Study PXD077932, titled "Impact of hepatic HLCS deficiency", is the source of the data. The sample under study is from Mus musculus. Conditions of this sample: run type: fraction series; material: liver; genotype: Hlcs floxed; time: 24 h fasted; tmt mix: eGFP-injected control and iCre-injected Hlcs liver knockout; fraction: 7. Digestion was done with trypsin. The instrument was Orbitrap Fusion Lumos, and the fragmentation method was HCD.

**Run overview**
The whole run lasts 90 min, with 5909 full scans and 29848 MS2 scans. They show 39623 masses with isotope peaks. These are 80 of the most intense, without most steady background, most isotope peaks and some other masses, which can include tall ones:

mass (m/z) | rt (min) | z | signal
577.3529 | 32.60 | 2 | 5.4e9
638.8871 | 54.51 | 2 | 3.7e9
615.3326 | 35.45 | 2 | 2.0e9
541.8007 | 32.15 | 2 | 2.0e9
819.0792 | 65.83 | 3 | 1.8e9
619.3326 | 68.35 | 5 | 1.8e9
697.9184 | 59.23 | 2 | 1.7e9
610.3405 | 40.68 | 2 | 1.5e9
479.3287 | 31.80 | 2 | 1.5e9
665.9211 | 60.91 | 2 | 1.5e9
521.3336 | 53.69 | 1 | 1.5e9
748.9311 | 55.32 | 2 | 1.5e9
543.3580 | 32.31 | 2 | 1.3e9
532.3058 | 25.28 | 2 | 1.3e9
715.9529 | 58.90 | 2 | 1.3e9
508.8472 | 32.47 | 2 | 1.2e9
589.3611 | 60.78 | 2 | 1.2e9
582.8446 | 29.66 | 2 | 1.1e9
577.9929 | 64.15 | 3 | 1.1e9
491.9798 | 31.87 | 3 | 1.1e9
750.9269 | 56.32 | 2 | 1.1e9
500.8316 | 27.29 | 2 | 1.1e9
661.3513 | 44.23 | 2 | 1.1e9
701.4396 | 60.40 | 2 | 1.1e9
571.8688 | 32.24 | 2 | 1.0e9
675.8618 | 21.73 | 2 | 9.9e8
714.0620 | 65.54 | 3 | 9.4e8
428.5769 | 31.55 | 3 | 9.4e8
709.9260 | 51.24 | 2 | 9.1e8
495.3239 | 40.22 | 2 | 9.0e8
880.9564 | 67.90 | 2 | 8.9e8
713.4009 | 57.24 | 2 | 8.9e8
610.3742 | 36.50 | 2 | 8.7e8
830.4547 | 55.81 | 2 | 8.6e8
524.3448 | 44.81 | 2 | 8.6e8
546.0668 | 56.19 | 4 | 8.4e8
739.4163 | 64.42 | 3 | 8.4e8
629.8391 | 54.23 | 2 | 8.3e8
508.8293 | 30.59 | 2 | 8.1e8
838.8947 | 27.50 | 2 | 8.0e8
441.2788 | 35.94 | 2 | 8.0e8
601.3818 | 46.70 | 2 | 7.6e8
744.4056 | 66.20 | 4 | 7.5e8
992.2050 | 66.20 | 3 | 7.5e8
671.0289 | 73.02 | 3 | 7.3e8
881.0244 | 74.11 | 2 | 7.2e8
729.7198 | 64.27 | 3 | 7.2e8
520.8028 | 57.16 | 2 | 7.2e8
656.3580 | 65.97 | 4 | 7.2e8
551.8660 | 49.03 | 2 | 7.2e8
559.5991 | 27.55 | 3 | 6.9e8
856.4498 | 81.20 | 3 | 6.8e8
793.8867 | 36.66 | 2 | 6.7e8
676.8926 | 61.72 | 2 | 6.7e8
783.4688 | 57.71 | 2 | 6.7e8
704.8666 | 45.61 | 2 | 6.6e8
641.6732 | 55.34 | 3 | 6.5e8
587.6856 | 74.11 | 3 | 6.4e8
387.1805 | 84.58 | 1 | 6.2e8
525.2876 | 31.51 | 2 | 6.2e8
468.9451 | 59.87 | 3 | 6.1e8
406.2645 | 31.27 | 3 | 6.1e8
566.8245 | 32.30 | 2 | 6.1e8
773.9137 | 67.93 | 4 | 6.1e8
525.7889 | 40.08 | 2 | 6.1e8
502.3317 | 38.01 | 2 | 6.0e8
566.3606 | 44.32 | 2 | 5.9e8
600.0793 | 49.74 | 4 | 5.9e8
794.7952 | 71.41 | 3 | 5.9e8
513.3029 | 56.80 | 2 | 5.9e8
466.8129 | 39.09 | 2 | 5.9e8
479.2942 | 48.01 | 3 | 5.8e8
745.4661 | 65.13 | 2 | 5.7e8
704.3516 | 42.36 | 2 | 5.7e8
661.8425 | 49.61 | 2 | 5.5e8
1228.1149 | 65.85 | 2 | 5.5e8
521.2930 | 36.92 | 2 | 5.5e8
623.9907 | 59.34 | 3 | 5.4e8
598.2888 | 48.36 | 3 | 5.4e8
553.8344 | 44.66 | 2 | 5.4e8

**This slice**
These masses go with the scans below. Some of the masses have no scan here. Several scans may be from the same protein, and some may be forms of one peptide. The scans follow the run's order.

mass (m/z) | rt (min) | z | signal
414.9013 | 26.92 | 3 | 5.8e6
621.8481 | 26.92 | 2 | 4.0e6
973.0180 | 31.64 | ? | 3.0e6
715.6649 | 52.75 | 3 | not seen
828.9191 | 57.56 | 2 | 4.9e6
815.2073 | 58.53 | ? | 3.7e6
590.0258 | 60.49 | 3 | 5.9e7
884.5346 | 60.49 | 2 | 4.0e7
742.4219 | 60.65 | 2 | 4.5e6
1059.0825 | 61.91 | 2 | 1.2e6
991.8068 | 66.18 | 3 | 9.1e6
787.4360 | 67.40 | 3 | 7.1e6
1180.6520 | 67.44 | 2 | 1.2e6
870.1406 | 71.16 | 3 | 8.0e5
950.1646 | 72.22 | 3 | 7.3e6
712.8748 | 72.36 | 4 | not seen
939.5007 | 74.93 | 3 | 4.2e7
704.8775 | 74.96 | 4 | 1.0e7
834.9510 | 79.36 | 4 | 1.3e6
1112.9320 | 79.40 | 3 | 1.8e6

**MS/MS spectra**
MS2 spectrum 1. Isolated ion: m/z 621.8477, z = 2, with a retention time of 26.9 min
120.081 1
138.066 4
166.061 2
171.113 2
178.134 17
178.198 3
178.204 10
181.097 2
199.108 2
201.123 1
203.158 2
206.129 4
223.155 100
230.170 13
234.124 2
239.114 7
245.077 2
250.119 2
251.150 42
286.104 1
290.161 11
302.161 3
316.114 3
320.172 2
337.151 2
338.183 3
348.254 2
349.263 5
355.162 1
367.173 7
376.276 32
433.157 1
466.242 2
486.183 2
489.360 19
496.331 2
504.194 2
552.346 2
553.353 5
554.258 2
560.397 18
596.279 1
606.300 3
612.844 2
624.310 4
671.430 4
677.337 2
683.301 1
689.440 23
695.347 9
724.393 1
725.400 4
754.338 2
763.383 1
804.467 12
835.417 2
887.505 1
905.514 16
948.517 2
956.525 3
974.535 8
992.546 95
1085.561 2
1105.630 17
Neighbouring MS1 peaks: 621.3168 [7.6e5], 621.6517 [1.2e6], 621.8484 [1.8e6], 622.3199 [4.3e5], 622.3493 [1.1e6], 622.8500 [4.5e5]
Match: HISTDEALK[TMT6plex]
Reliability: 99%
Source protein: Peroxisomal bifunctional enzyme (Ehhadh, Q9DBM2)
Annotation:
- 223.155: a2
- 992.546: y7
- 251.150: b2
- 376.276: y1
- 689.440: y4
- 489.360: y2
- 560.397: y3
- 1105.630: y8
- 905.514: y6
- 230.170: intact tag
- 804.467: y5
- 974.535: y7-H2O
- 671.430: y4-H2O
- 338.183: b3
- 316.114: int DEA
- 554.258: b5
- 754.338: b7
- 612.844: parent-H2O++
- 320.172: b3-H2O
- 245.077: int DE
- 887.505: y6-H2O
- 433.157: int STDE
- 683.301: b6
- 201.123: int IS

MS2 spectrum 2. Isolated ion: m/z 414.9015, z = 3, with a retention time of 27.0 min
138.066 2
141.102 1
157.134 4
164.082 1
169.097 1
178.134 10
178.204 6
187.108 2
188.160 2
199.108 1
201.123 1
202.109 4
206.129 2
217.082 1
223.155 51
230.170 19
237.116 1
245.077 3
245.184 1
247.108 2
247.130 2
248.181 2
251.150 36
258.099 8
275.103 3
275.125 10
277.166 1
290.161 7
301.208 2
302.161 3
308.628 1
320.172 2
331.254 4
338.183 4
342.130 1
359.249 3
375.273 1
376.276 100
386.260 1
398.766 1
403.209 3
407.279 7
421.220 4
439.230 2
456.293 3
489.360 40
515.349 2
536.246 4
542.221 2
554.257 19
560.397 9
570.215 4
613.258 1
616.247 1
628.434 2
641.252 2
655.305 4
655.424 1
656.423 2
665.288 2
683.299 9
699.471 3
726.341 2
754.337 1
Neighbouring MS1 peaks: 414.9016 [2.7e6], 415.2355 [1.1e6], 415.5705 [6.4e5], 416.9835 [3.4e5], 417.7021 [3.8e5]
The same neutral mass as scan 1, at another charge and at about the same time. Recurring here: that scan's b2, b3, b5, b6, b7, y1, y2 and y3.
Match: HISTDEALK[TMT6plex]
Reliability: 99%
Source protein: Peroxisomal bifunctional enzyme (Ehhadh, Q9DBM2)
Annotation:
- 376.276: y1
- 223.155: a2
- 489.360: y2
- 251.150: b2
- 230.170: intact tag
- 554.257: b5
- 683.299: b6
- 560.397: y3
- 421.220: b4-H2O
- 655.305: a6
- 338.183: b3
- 536.246: b5-H2O
- 359.249: y1-NH3
- 245.077: int DE
- 439.230: b4
- 665.288: b6-H2O
- 320.172: b3-H2O
- 726.341: a7
- 217.082: int TD
- 201.123: int IS
- 245.184: y2++
- 754.337: b7

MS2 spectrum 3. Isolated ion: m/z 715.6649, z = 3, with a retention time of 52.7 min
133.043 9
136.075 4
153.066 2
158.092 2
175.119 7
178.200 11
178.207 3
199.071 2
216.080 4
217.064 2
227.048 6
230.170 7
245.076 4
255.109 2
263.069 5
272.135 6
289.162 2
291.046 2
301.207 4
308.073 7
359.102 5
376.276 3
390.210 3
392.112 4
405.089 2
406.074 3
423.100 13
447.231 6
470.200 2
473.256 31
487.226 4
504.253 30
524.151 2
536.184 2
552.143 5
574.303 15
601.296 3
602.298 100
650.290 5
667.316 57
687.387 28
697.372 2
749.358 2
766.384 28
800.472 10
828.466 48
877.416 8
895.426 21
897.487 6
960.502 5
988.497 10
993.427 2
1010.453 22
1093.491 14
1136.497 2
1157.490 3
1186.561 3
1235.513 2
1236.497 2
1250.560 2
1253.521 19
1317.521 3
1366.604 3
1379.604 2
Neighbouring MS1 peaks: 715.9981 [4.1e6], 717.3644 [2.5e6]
Match: [TMT6plex]-AGDEIIC[Carbamidomethyl]M[Oxidation]DEVYGGTNR
Reliability: 99%
Source protein: Cystathionine gamma-lyase (Cth, Q8VCN5)
Annotation:
- 602.298: b4
- 667.316: y6
- 828.466: b6
- 473.256: b3
- 504.253: y5
- 766.384: y7
- 1010.453: y9
- 895.426: y8
- 1253.521: y11-CH4SO
- 574.303: a4
- 1093.491: y10-CH4SO
- 423.100: int C[Carbamidomethyl]M[Oxidation]D
- 988.497: b7
- 800.472: a6
- 133.043: imm. C(cam)
- 877.416: y8-H2O
- 308.073: int C[Carbamidomethyl]M[Oxidation]
- 175.119: y1
- 230.170: intact tag
- 272.135: y2-NH3
- 447.231: y4
- 650.290: y6-NH3
- 960.502: a7
- 552.143: int C[Carbamidomethyl]M[Oxidation]DE
- 263.069: int M[Oxidation]D
- 245.076: int DE
- 392.112: int M[Oxidation]DE
- 301.207: b1
- 487.226: y5-NH3
- 136.075: imm. Y
- 1157.490: y10
- 1366.604: y12-CH4SO
- 390.210: y3
- 1186.561: b9-CH4SO
- 1317.521: y11
- 158.092: y1-NH3
- 993.427: y9-NH3
- 536.184: int IC[Carbamidomethyl]M[Oxidation]D
- 289.162: y2
- 749.358: y7-NH3
- 1250.560: b9
- 697.372: b5-H2O
- 1379.604: b10

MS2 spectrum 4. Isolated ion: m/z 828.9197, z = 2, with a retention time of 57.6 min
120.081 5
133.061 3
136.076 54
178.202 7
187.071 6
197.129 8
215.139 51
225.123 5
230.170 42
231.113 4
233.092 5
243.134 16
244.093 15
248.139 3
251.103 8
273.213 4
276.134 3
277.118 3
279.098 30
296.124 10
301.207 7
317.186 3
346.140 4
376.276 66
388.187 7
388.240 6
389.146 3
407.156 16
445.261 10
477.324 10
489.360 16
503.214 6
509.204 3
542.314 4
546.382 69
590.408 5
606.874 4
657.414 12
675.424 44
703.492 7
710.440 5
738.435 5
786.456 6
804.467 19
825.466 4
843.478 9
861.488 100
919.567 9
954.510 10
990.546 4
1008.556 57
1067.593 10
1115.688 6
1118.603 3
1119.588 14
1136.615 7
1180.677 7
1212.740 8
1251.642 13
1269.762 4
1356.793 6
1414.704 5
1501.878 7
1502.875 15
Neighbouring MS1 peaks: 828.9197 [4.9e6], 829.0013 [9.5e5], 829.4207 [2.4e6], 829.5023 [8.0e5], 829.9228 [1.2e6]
Match: EIYDQFGEEGLK[TMT6plex]
Reliability: 99%
Source protein: DnaJ homolog subfamily B member 4 (Dnajb4, Q9D832)
Annotation:
- 861.488: y6
- 546.382: y3
- 376.276: y1
- 1008.556: y7
- 136.076: imm. Y
- 215.139: a2
- 675.424: y4
- 230.170: intact tag
- 279.098: int YD
- 804.467: y5
- 407.156: int YDQ
- 489.360: y2
- 243.134: b2
- 244.093: int DQ
- 1119.588: y8-NH3
- 1251.642: y9
- 657.414: y4-H2O
- 843.478: y6-H2O
- 251.103: int YD-CO
- 388.187: b3-H2O
- 1136.615: y8
- 786.456: y5-H2O
- 503.214: b4-H2O
- 187.071: int GE
- 120.081: imm. F
- 1414.704: y10
- 225.123: b2-H2O
- 990.546: y7-H2O
- 276.134: int QF
- 248.139: int QF-CO
- 1118.603: y8-H2O

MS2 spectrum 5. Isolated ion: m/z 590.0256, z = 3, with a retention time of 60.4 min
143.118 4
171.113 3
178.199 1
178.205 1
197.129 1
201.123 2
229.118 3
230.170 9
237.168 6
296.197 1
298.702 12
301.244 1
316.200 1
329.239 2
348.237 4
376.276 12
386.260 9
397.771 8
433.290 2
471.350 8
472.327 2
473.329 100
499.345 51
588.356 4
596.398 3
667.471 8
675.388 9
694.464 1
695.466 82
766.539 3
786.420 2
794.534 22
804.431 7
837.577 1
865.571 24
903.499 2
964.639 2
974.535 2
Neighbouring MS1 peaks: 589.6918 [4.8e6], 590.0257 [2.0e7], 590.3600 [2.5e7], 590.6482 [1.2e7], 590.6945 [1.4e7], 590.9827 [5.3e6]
Match: [TMT6plex]-VGIPVVAVESDPK[TMT6plex]
Reliability: 99%
Source protein: Peroxisomal bifunctional enzyme (Ehhadh, Q9DBM2)
Annotation:
- 473.329: y2
- 695.466: b5
- 499.345: b3
- 865.571: b7
- 794.534: b6
- 376.276: y1
- 230.170: intact tag
- 675.388: y4
- 386.260: b2
- 471.350: a3
- 667.471: a5
- 804.431: y5
- 237.168: y2++
- 143.118: int GI-CO
- 588.356: y3
- 596.398: b4
- 766.539: a6
- 171.113: int GI
- 229.118: int VE
- 786.420: y5-H2O
- 903.499: y6
- 329.239: b1
- 201.123: int VE-CO
- 974.535: y7
- 964.639: b8
- 301.244: a1
- 837.577: a7
- 197.129: int PV
- 296.197: int PVV

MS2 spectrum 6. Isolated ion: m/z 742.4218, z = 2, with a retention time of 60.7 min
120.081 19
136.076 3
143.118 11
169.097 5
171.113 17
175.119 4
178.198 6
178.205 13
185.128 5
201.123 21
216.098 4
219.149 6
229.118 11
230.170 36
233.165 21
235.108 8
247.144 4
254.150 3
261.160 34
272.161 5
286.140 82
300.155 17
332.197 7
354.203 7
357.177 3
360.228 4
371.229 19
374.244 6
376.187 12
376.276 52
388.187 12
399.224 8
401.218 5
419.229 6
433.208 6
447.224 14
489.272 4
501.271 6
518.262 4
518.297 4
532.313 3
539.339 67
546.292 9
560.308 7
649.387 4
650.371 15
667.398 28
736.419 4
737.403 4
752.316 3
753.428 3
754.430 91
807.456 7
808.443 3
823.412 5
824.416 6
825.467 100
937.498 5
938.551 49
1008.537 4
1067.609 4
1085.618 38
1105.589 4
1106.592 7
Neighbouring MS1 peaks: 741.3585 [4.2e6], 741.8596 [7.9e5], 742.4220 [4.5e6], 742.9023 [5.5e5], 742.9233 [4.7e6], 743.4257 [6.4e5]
Match: VADIFLASQYK[TMT6plex]
Reliability: 99%
Source protein: Phospholipase B-like 1 (Plbd1, Q8VCI0)
Annotation:
- 825.467: y5
- 754.430: y4
- 286.140: b3
- 539.339: y2
- 376.276: y1
- 938.551: y6
- 1085.618: y7
- 230.170: intact tag
- 261.160: int IF
- 667.398: y3
- 201.123: int DI-CO
- 233.165: int IF-CO
- 371.229: a4
- 120.081: imm. F
- 300.155: int ADI
- 171.113: b2
- 650.371: y3-NH3
- 447.224: int ADIF
- 376.187: int DIF
- 229.118: int DI
- 143.118: a2
- 546.292: b5
- 399.224: b4
- 332.197: int FLA
- 807.456: y5-H2O
- 374.244: int IFL
- 419.229: int FLAS
- 272.161: int LAS
- 185.128: int LA
- 736.419: y4-H2O
- 1067.609: y7-H2O
- 489.272: int DIFL
- 649.387: y3-H2O
- 216.098: int SQ
- 518.297: a5
- 737.403: y4-NH3
- 808.443: y5-NH3
- 254.150: int LAS-H2O
- 136.076: imm. Y

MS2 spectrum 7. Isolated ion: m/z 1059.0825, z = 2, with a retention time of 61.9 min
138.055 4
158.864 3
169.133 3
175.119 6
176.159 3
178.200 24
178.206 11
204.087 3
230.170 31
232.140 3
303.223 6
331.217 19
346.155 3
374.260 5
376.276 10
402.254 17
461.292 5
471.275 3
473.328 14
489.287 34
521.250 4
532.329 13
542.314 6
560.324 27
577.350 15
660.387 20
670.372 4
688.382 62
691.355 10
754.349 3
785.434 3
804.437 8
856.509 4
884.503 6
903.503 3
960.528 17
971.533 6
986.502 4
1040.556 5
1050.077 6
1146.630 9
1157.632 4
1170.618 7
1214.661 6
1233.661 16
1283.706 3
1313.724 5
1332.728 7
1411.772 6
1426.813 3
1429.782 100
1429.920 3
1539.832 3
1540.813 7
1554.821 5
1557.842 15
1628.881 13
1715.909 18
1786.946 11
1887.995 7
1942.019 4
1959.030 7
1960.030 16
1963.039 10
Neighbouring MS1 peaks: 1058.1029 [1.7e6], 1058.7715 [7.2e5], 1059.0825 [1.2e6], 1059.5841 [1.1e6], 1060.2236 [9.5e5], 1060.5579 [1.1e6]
Match: [TMT6plex]-TASAQPVSSVGVLGLGTMGR
Reliability: 99%
Source protein: Peroxisomal bifunctional enzyme (Ehhadh, Q9DBM2)
Annotation:
- 1429.782: y15
- 688.382: b5
- 489.287: b3
- 230.170: intact tag
- 560.324: b4
- 660.387: a5
- 331.217: b1
- 1715.909: y18
- 402.254: b2
- 960.528: y10
- 1233.661: y13
- 1557.842: y16
- 1628.881: y17
- 532.329: a4
- 1786.946: y19
- 691.355: y7
- 1146.630: y12
- 804.437: y8
- 1540.813: y16-NH3
- 1332.728: y14
- 175.119: y1
- 1214.661: b11
- 542.314: b4-H2O
- 1050.077: parent-H2O++
- 884.503: b7
- 971.533: b8
- 1411.772: y15-H2O
- 303.223: a1
- 374.260: a2
- 461.292: a3
- 1313.724: b12
- 1040.556: b9-H2O
- 1157.632: b10
- 521.250: y5
- 856.509: a7
- 670.372: b5-H2O
- 232.140: y2
- 1539.832: y16-H2O
- 903.503: y9
- 471.275: b3-H2O
- 1426.813: b13
- 346.155: y3-NH3
- 785.434: b6

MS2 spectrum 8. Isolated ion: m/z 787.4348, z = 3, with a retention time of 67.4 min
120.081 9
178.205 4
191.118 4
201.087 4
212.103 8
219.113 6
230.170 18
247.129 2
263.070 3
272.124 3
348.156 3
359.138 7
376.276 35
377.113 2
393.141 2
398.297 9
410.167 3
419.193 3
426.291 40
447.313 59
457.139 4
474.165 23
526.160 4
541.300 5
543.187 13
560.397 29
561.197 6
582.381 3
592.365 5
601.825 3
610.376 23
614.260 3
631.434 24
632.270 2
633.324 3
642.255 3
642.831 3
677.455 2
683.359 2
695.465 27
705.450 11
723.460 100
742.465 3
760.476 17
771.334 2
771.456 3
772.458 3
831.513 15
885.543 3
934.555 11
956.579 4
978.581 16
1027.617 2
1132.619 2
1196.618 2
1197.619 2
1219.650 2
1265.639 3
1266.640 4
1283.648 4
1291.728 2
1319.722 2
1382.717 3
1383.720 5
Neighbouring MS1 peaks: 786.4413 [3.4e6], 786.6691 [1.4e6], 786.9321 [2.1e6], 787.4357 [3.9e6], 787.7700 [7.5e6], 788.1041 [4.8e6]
Match: [TMT6plex]-PVPSLPNM[Oxidation]DSVFAEAIAK[TMT6plex]
Reliability: 99%
Source protein: Peroxisomal bifunctional enzyme (Ehhadh, Q9DBM2)
Annotation:
- 723.460: b5
- 447.313: y2
- 426.291: b2
- 376.276: y1
- 560.397: y3
- 695.465: a5
- 631.434: y4
- 610.376: b4
- 474.165: int PNM[Oxidation]D
- 230.170: intact tag
- 760.476: y5
- 978.581: y7
- 831.513: y6
- 934.555: b7
- 705.450: b5-H2O
- 120.081: imm. F
- 398.297: a2
- 212.103: int PN
- 359.138: int PNM[Oxidation]
- 219.113: int FA
- 561.197: int PNM[Oxidation]DS
- 1383.720: b11 13C
- 592.365: b4-H2O
- 201.087: int AE
- 1266.640: b10-H2O 13C
- 191.118: int FA-CO
- 1283.648: b10
- 1265.639: b10-H2O
- 272.124: int AEA
- 1382.717: b11
- 348.156: int FAE
- 263.070: int M[Oxidation]D
- 582.381: a4
- 742.465: y5-H2O
- 419.193: int FAEA
- 1132.619: b9-CH4SO
- 1197.619: b9 13C
- 1196.618: b9
- 377.113: int NM[Oxidation]D
- 1219.650: b10-CH4SO

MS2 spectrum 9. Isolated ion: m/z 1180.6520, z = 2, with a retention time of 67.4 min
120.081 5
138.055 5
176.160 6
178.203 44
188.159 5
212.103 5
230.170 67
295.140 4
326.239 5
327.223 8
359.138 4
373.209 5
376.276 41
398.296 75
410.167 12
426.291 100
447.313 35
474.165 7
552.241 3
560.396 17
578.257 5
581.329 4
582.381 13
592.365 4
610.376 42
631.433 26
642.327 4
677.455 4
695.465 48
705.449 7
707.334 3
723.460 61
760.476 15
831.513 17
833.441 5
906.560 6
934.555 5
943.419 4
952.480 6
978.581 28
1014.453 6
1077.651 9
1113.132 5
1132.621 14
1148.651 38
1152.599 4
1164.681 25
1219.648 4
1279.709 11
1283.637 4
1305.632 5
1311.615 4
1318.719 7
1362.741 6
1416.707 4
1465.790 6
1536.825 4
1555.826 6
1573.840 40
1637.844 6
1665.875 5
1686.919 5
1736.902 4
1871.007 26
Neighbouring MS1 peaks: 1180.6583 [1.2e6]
The same neutral mass as scan 8, in a different charge state and at about the same time. Recurring here: scan 8's b7, y1, y2, y3, y4, y5, y6 and y7.
Match: [TMT6plex]-PVPSLPNM[Oxidation]DSVFAEAIAK[TMT6plex]
Reliability: 99%
Source protein: Peroxisomal bifunctional enzyme (Ehhadh, Q9DBM2)
Annotation:
- 426.291: b2
- 398.296: a2
- 230.170: intact tag
- 723.460: b5
- 695.465: a5
- 610.376: b4
- 376.276: y1
- 1573.840: y13-CH4SO
- 1148.651: parent-CH4SO++
- 447.313: y2
- 978.581: y7
- 1871.007: y16-CH4SO
- 631.433: y4
- 1164.681: y9
- 560.396: y3
- 831.513: y6
- 760.476: y5
- 1132.621: b9-CH4SO
- 582.381: a4
- 1279.709: y10
- 1077.651: y8
- 327.223: b1
- 474.165: int PNM[Oxidation]D
- 705.449: b5-H2O
- 1318.719: b11-CH4SO
- 906.560: a7
- 1465.790: b12-CH4SO
- 1362.741: y11-CH4SO
- 1637.844: y13
- 212.103: int PN
- 1686.919: y14-CH4SO
- 934.555: b7
- 120.081: imm. F
- 1665.875: b14-CH4SO
- 1536.825: b13-CH4SO
- 1219.648: b10-CH4SO
- 1736.902: b15-CH4SO
- 359.138: int PNM[Oxidation]
- 592.365: b4-H2O

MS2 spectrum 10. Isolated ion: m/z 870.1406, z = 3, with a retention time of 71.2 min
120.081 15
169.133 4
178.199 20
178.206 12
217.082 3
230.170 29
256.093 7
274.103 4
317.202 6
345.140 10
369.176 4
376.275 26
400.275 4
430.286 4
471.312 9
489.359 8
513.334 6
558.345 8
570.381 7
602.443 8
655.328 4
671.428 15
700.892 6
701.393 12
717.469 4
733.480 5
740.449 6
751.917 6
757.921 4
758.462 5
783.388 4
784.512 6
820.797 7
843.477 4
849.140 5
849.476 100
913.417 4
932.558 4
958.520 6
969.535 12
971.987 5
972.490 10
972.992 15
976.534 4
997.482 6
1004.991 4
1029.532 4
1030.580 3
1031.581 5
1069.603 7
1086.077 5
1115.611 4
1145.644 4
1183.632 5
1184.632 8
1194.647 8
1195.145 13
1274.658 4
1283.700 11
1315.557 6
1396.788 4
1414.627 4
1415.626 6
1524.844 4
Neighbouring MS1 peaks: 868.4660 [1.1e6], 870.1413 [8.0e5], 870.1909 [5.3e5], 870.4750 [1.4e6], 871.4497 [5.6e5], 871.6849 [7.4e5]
Match: [TMT6plex]-SLQLLMDRVDEM[Oxidation]SQDIIK[TMT6plex]
Reliability: 99%
Source protein: Eukaryotic translation initiation factor 3 subunit H (Eif3h, Q91WK2)
Annotation:
- 230.170: intact tag
- 376.275: y1
- 671.428: b4
- 602.443: y3
- 489.359: y2
- 558.345: b3
- 784.512: b5
- 700.892: b10++
- 317.202: b1
- 430.286: b2
- 932.558: y6
- 717.469: y4
- 1030.580: b7

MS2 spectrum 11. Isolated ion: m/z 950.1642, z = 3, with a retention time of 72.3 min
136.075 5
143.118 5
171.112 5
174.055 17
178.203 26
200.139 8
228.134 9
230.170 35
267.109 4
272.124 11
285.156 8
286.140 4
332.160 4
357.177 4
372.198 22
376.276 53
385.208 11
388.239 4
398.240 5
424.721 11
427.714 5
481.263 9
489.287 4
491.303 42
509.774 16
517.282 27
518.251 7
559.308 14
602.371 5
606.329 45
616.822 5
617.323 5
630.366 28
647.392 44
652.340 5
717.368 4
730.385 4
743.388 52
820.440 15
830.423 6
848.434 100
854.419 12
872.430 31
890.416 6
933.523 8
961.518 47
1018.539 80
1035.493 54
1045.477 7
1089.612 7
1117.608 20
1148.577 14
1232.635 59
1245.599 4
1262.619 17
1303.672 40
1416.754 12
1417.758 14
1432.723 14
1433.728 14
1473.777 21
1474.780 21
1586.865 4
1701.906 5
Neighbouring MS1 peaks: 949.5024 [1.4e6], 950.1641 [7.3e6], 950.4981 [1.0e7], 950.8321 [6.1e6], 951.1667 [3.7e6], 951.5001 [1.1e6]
Match: [TMT6plex]-GTELW[Dioxidation]LGVDALGLNIYEHDDK[TMT6plex]
Reliability: 90%
Source protein: Radixin (Rdx, P26043)
Annotation:
- 848.434: b5
- 1018.539: b7
- 1232.635: b9
- 1035.493: y6
- 376.276: y1
- 743.388: y4
- 961.518: b6
- 606.329: y3
- 491.303: y2
- 1303.672: b10
- 230.170: intact tag
- 872.430: y5
- 630.366: b4
- 517.282: b3
- 372.198: y4++
- 1474.780: b12 13C
- 1473.777: b12
- 1117.608: b8
- 1262.619: y8
- 820.440: a5
- 1433.728: y10 13C
- 1432.723: y10
- 1148.577: y7
- 1417.758: b11 13C
- 1416.754: b11
- 854.419: y5-H2O
- 385.208: int LGVD
- 272.124: int GVD
- 228.134: int LN
- 933.523: a6
- 285.156: int GLN
- 200.139: int LN-CO
- 518.251: y6++
- 1089.612: a8
- 830.423: b5-H2O
- 398.240: int LGLN
- 427.714: y5-H2O++
- 136.075: imm. Y
- 602.371: a4
- 143.118: int LG-CO
- 171.112: int LG
- 489.287: a3
- 1245.599: y8-NH3
- 388.239: b2
- 332.160: int LW[Dioxidation]
- 1586.865: b13
- 286.140: int VDA
- 357.177: int DALG
- 267.109: int EH

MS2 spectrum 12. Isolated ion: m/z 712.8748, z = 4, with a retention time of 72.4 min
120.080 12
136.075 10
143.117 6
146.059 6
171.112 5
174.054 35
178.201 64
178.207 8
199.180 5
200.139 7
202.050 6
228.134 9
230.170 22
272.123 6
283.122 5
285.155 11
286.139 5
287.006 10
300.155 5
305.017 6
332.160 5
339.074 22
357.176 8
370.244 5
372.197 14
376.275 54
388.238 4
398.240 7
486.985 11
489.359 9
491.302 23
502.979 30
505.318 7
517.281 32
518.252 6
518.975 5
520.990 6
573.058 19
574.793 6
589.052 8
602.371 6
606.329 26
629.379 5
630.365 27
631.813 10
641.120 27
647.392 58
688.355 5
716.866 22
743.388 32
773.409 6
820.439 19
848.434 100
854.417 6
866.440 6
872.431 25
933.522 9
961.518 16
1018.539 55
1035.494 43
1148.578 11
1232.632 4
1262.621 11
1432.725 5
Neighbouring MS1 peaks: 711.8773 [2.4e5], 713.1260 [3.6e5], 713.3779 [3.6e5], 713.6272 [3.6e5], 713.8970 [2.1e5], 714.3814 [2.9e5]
The same neutral mass as scan 11, at another charge and at about the same time. Shared peaks include that scan's y4, y4++, y5, y6, y6++, y7, y8 and y10.
Match: [TMT6plex]-GTELW[Dioxidation]LGVDALGLNIYEHDDK[TMT6plex]
Reliability: 90%
Source protein: Radixin (Rdx, P26043)
Annotation:
- 848.434: b5
- 1018.539: b7
- 376.275: y1
- 1035.494: y6
- 743.388: y4
- 517.281: b3
- 630.365: b4
- 606.329: y3
- 872.431: y5
- 491.302: y2
- 230.170: intact tag
- 716.866: y10++
- 820.439: a5
- 961.518: b6
- 372.197: y4++
- 1148.578: y7
- 285.155: int GLN
- 1262.621: y8
- 136.075: imm. Y
- 631.813: y8++
- 228.134: int LN
- 933.522: a6
- 357.176: int DALG
- 398.240: int LGLN
- 200.139: int LN-CO
- 773.409: y11++
- 602.371: a4
- 272.123: int GVD
- 574.793: y7++
- 866.440: y13++
- 143.117: int LG-CO
- 518.252: y6++
- 854.417: y5-H2O
- 171.112: int LG
- 286.139: int VDA
- 300.155: int DAL
- 1432.725: y10
- 688.355: y9++
- 332.160: int LW[Dioxidation]
- 388.238: b2
- 1232.632: b9

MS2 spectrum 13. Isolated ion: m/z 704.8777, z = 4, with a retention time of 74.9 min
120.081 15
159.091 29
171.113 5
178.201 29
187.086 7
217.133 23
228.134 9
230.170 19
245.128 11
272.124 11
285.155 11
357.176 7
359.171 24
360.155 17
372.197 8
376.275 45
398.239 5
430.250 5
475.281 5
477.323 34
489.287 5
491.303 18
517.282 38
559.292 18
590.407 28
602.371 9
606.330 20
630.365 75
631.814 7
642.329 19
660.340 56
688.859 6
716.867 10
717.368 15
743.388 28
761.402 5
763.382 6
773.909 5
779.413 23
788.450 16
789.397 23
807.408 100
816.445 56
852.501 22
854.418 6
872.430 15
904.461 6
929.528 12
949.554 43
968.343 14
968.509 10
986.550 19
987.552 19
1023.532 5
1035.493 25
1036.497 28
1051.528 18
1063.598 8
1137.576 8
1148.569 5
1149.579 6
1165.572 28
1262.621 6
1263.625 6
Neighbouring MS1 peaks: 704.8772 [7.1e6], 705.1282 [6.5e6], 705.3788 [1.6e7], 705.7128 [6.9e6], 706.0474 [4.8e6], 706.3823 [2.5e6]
Compared with scan 12, the neutral mass is about 31.99 Da lighter. Shared peaks include that scan's y4, y4++, y5, y6, y7, y8, y8++ and y10++. Moved by the same mass: scan 12's b5 to 816.445, b6 to 929.528, b7 to 986.550.
Match: [TMT6plex]-GTELWLGVDALGLNIYEHDDK[TMT6plex]
Reliability: 99%
Source protein: Radixin (Rdx, P26043)
Annotation:
- 630.365: b4
- 816.445: b5
- 376.275: y1
- 517.282: b3
- 159.091: imm. W
- 743.388: y4
- 1036.497: y6 13C
- 1035.493: y6
- 606.330: y3
- 230.170: intact tag
- 986.550: b7
- 987.552: b7 13C
- 491.303: y2
- 788.450: a5
- 872.430: y5
- 717.368: y10++ 13C
- 929.528: b6
- 272.124: int GVD
- 285.155: int GLN
- 716.867: y10++
- 602.371: a4
- 372.197: y4++
- 357.176: int DALG
- 631.814: y8++
- 1263.625: y8 13C
- 1262.621: y8
- 1149.579: y7 13C
- 854.418: y5-H2O
- 1148.569: y7
- 489.287: a3
- 398.239: int LGLN
Probable second peptide in the scan: [TMT6plex]-EAETFPFNPFDLTK[TMT6plex] (3+, m/z 705.38): b2 430.250, y2 477.323, b3 559.292, y3 590.407, b4 660.340, b5 807.408, y5 852.501, b6 904.461, y6 949.554, b7 1051.528, y7 1063.598, b8 1165.572

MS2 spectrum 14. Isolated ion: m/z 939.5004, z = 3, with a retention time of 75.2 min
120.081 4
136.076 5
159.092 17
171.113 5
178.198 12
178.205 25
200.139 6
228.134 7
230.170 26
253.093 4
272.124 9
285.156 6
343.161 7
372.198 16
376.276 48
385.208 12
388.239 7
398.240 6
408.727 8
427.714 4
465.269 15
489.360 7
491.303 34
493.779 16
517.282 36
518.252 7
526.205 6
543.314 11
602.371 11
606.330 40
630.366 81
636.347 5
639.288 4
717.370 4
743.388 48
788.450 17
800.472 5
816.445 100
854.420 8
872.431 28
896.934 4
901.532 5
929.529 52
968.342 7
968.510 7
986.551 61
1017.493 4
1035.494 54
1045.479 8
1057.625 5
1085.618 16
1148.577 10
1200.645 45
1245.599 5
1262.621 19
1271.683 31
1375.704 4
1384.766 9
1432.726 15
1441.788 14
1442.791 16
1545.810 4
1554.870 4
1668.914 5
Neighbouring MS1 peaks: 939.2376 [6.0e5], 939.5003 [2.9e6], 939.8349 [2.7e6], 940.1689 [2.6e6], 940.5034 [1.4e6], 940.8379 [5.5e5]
Same neutral mass as scan 13, in a different charge state and at about the same time. The peaks in common include that scan's y2, y3, y4, y4++, y5, y6, y7 and y8.
Match: [TMT6plex]-GTELWLGVDALGLNIYEHDDK[TMT6plex]
Reliability: 99%
Source protein: Radixin (Rdx, P26043)
Annotation:
- 816.445: b5
- 630.366: b4
- 986.551: b7
- 1035.494: y6
- 929.529: b6
- 376.276: y1
- 743.388: y4
- 1200.645: b9
- 606.330: y3
- 517.282: b3
- 491.303: y2
- 1271.683: b10
- 872.431: y5
- 230.170: intact tag
- 1262.621: y8
- 159.092: imm. W
- 788.450: a5
- 372.198: y4++
- 1085.618: b8
- 1442.791: b12 13C
- 1432.726: y10
- 1441.788: b12
- 385.208: int LGVD
- 602.371: a4
- 1148.577: y7
- 1384.766: b11
- 272.124: int GVD
- 854.420: y5-H2O
- 228.134: int LN
- 518.252: y6++
- 343.161: int GVDA
- 388.239: b2
- 285.156: int GLN
- 200.139: int LN-CO
- 398.240: int LGLN
- 171.113: int LG
- 1668.914: b14
- 1245.599: y8-NH3
- 901.532: a6
- 136.076: imm. Y
- 1057.625: a8
- 253.093: int HD
- 1554.870: b13
- 1545.810: y11
- 427.714: y5-H2O++
- 1375.704: y9
- 1017.493: y6-H2O

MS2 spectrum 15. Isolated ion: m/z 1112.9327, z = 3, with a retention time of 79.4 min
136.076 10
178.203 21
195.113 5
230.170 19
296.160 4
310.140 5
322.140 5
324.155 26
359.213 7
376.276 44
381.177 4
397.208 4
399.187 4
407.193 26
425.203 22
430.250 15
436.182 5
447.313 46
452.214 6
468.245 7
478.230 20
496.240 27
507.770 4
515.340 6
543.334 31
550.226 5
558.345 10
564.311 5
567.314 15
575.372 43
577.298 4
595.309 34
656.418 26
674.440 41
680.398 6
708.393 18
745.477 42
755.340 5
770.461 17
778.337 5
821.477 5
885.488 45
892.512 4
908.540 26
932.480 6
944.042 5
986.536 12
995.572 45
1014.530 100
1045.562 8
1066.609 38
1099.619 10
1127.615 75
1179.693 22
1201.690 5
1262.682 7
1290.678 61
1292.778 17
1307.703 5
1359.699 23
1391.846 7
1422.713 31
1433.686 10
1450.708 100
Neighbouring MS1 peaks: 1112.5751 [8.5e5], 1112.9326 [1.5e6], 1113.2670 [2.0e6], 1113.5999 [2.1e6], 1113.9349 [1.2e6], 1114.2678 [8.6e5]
Match: [TMT6plex]-EAILNDEIYC[Carbamidomethyl]PPETAVLLASYAVQAK[TMT6plex]
Reliability: 99%
Source protein: Radixin (Rdx, P26043)
Annotation:
- 1450.708: b10
- 1014.530: b7
- 1127.615: b8
- 1290.678: b9
- 447.313: y2
- 995.572: y7
- 885.488: b6
- 376.276: y1
- 575.372: y3
- 745.477: y5
- 674.440: y4
- 1066.609: y8
- 595.309: int PPETAV
- 1422.713: a10
- 543.334: b3
- 496.240: int PPETA
- 656.418: b4
- 908.540: y6
- 324.155: int PPE
- 425.203: int PPET
- 1179.693: y9
- 230.170: intact tag
- 1292.778: y10
- 770.461: b5
- 430.250: b2
- 986.536: a7
- 1099.619: a8
- 136.076: imm. Y
- 1433.686: b10-NH3
- 558.345: y3-NH3
- 359.213: b1
- 1262.682: a9
- 1391.846: y11
- 515.340: a3
- 195.113: int PP
- 322.140: int ASY
- 944.042: y16++
- 399.187: int PETA

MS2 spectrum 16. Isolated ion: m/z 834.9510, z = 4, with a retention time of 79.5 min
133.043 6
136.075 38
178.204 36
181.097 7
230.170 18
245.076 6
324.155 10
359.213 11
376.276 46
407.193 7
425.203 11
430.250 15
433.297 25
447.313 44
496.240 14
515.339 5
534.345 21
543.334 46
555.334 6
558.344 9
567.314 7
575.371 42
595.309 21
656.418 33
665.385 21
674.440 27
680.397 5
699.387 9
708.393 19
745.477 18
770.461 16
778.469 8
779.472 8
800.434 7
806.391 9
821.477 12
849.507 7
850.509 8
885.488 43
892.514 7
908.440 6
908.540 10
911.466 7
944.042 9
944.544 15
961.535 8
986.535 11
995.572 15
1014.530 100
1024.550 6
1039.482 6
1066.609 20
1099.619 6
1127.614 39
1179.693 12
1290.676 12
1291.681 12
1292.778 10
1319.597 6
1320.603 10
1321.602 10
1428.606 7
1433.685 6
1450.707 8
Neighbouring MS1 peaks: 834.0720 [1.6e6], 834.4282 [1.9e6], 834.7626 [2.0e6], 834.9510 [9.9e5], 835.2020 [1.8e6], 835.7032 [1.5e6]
The same neutral mass as scan 15, in a different charge state and at about the same time. The peaks in common include scan 15's y4, y5, y6, y7, y8, y9, y10 and y16++.
Match: [TMT6plex]-EAILNDEIYC[Carbamidomethyl]PPETAVLLASYAVQAK[TMT6plex]
Reliability: 99%
Source protein: Radixin (Rdx, P26043)
Annotation:
- 1014.530: b7
- 543.334: b3
- 376.276: y1
- 447.313: y2
- 885.488: b6
- 575.371: y3
- 1127.614: b8
- 136.075: imm. Y
- 656.418: b4
- 674.440: y4
- 595.309: int PPETAV
- 1066.609: y8
- 745.477: y5
- 230.170: intact tag
- 770.461: b5
- 944.544: y16++ 13C
- 430.250: b2
- 995.572: y7
- 496.240: int PPETA
- 1291.681: b9 13C
- 1290.676: b9
- 1179.693: y9
- 986.535: a7
- 425.203: int PPET
- 359.213: b1
- 324.155: int PPE
- 1292.778: y10
- 908.540: y6
- 944.042: y16++
- 558.344: y3-NH3
- 1450.707: b10
- 133.043: imm. C(cam)
- 245.076: int DE
- 1099.619: a8
- 1433.685: b10-NH3
- 515.339: a3

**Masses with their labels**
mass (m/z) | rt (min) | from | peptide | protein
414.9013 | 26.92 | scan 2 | HISTDEALK[TMT6plex] | Ehhadh
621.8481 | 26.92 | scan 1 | HISTDEALK[TMT6plex] | Ehhadh
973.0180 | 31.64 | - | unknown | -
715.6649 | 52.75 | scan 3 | [TMT6plex]-AGDEIIC[Carbamidomethyl]M[Oxidation]DEVYGGTNR | Cth
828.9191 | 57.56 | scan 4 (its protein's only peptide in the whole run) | EIYDQFGEEGLK[TMT6plex] | Dnajb4 (rests on one peptide)
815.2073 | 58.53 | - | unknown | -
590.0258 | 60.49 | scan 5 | [TMT6plex]-VGIPVVAVESDPK[TMT6plex] | Ehhadh
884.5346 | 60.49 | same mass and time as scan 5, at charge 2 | [TMT6plex]-VGIPVVAVESDPK[TMT6plex] | Ehhadh
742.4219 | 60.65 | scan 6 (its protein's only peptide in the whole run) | VADIFLASQYK[TMT6plex] | Plbd1 (rests on one peptide)
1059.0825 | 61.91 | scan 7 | [TMT6plex]-TASAQPVSSVGVLGLGTMGR | Ehhadh
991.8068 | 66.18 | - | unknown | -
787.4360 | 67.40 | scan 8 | [TMT6plex]-PVPSLPNM[Oxidation]DSVFAEAIAK[TMT6plex] | Ehhadh
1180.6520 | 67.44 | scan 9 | [TMT6plex]-PVPSLPNM[Oxidation]DSVFAEAIAK[TMT6plex] | Ehhadh
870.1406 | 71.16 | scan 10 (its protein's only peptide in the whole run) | [TMT6plex]-SLQLLMDRVDEM[Oxidation]SQDIIK[TMT6plex] | Eif3h (rests on one peptide)
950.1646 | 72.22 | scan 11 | [TMT6plex]-GTELW[Dioxidation]LGVDALGLNIYEHDDK[TMT6plex] | Rdx
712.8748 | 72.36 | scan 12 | [TMT6plex]-GTELW[Dioxidation]LGVDALGLNIYEHDDK[TMT6plex] | Rdx
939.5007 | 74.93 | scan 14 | [TMT6plex]-GTELWLGVDALGLNIYEHDDK[TMT6plex] | Rdx
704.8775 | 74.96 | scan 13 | [TMT6plex]-GTELWLGVDALGLNIYEHDDK[TMT6plex] | Rdx
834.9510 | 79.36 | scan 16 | [TMT6plex]-EAILNDEIYC[Carbamidomethyl]PPETAVLLASYAVQAK[TMT6plex] | Rdx
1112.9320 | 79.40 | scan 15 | [TMT6plex]-EAILNDEIYC[Carbamidomethyl]PPETAVLLASYAVQAK[TMT6plex] | Rdx

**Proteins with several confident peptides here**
- Scans 1, 2, 5, 7, 8 and 9: 4 peptides of Peroxisomal bifunctional enzyme (Ehhadh, Q9DBM2). These scans cover residues 155-163, 200-217, 289-308 and 317-329 of its 718 residues.
- Scans 11, 12, 13, 14, 15 and 16: 2 peptides of Radixin (Rdx, P26043). These scans cover residues 108-133 and 213-233 of its 583 residues.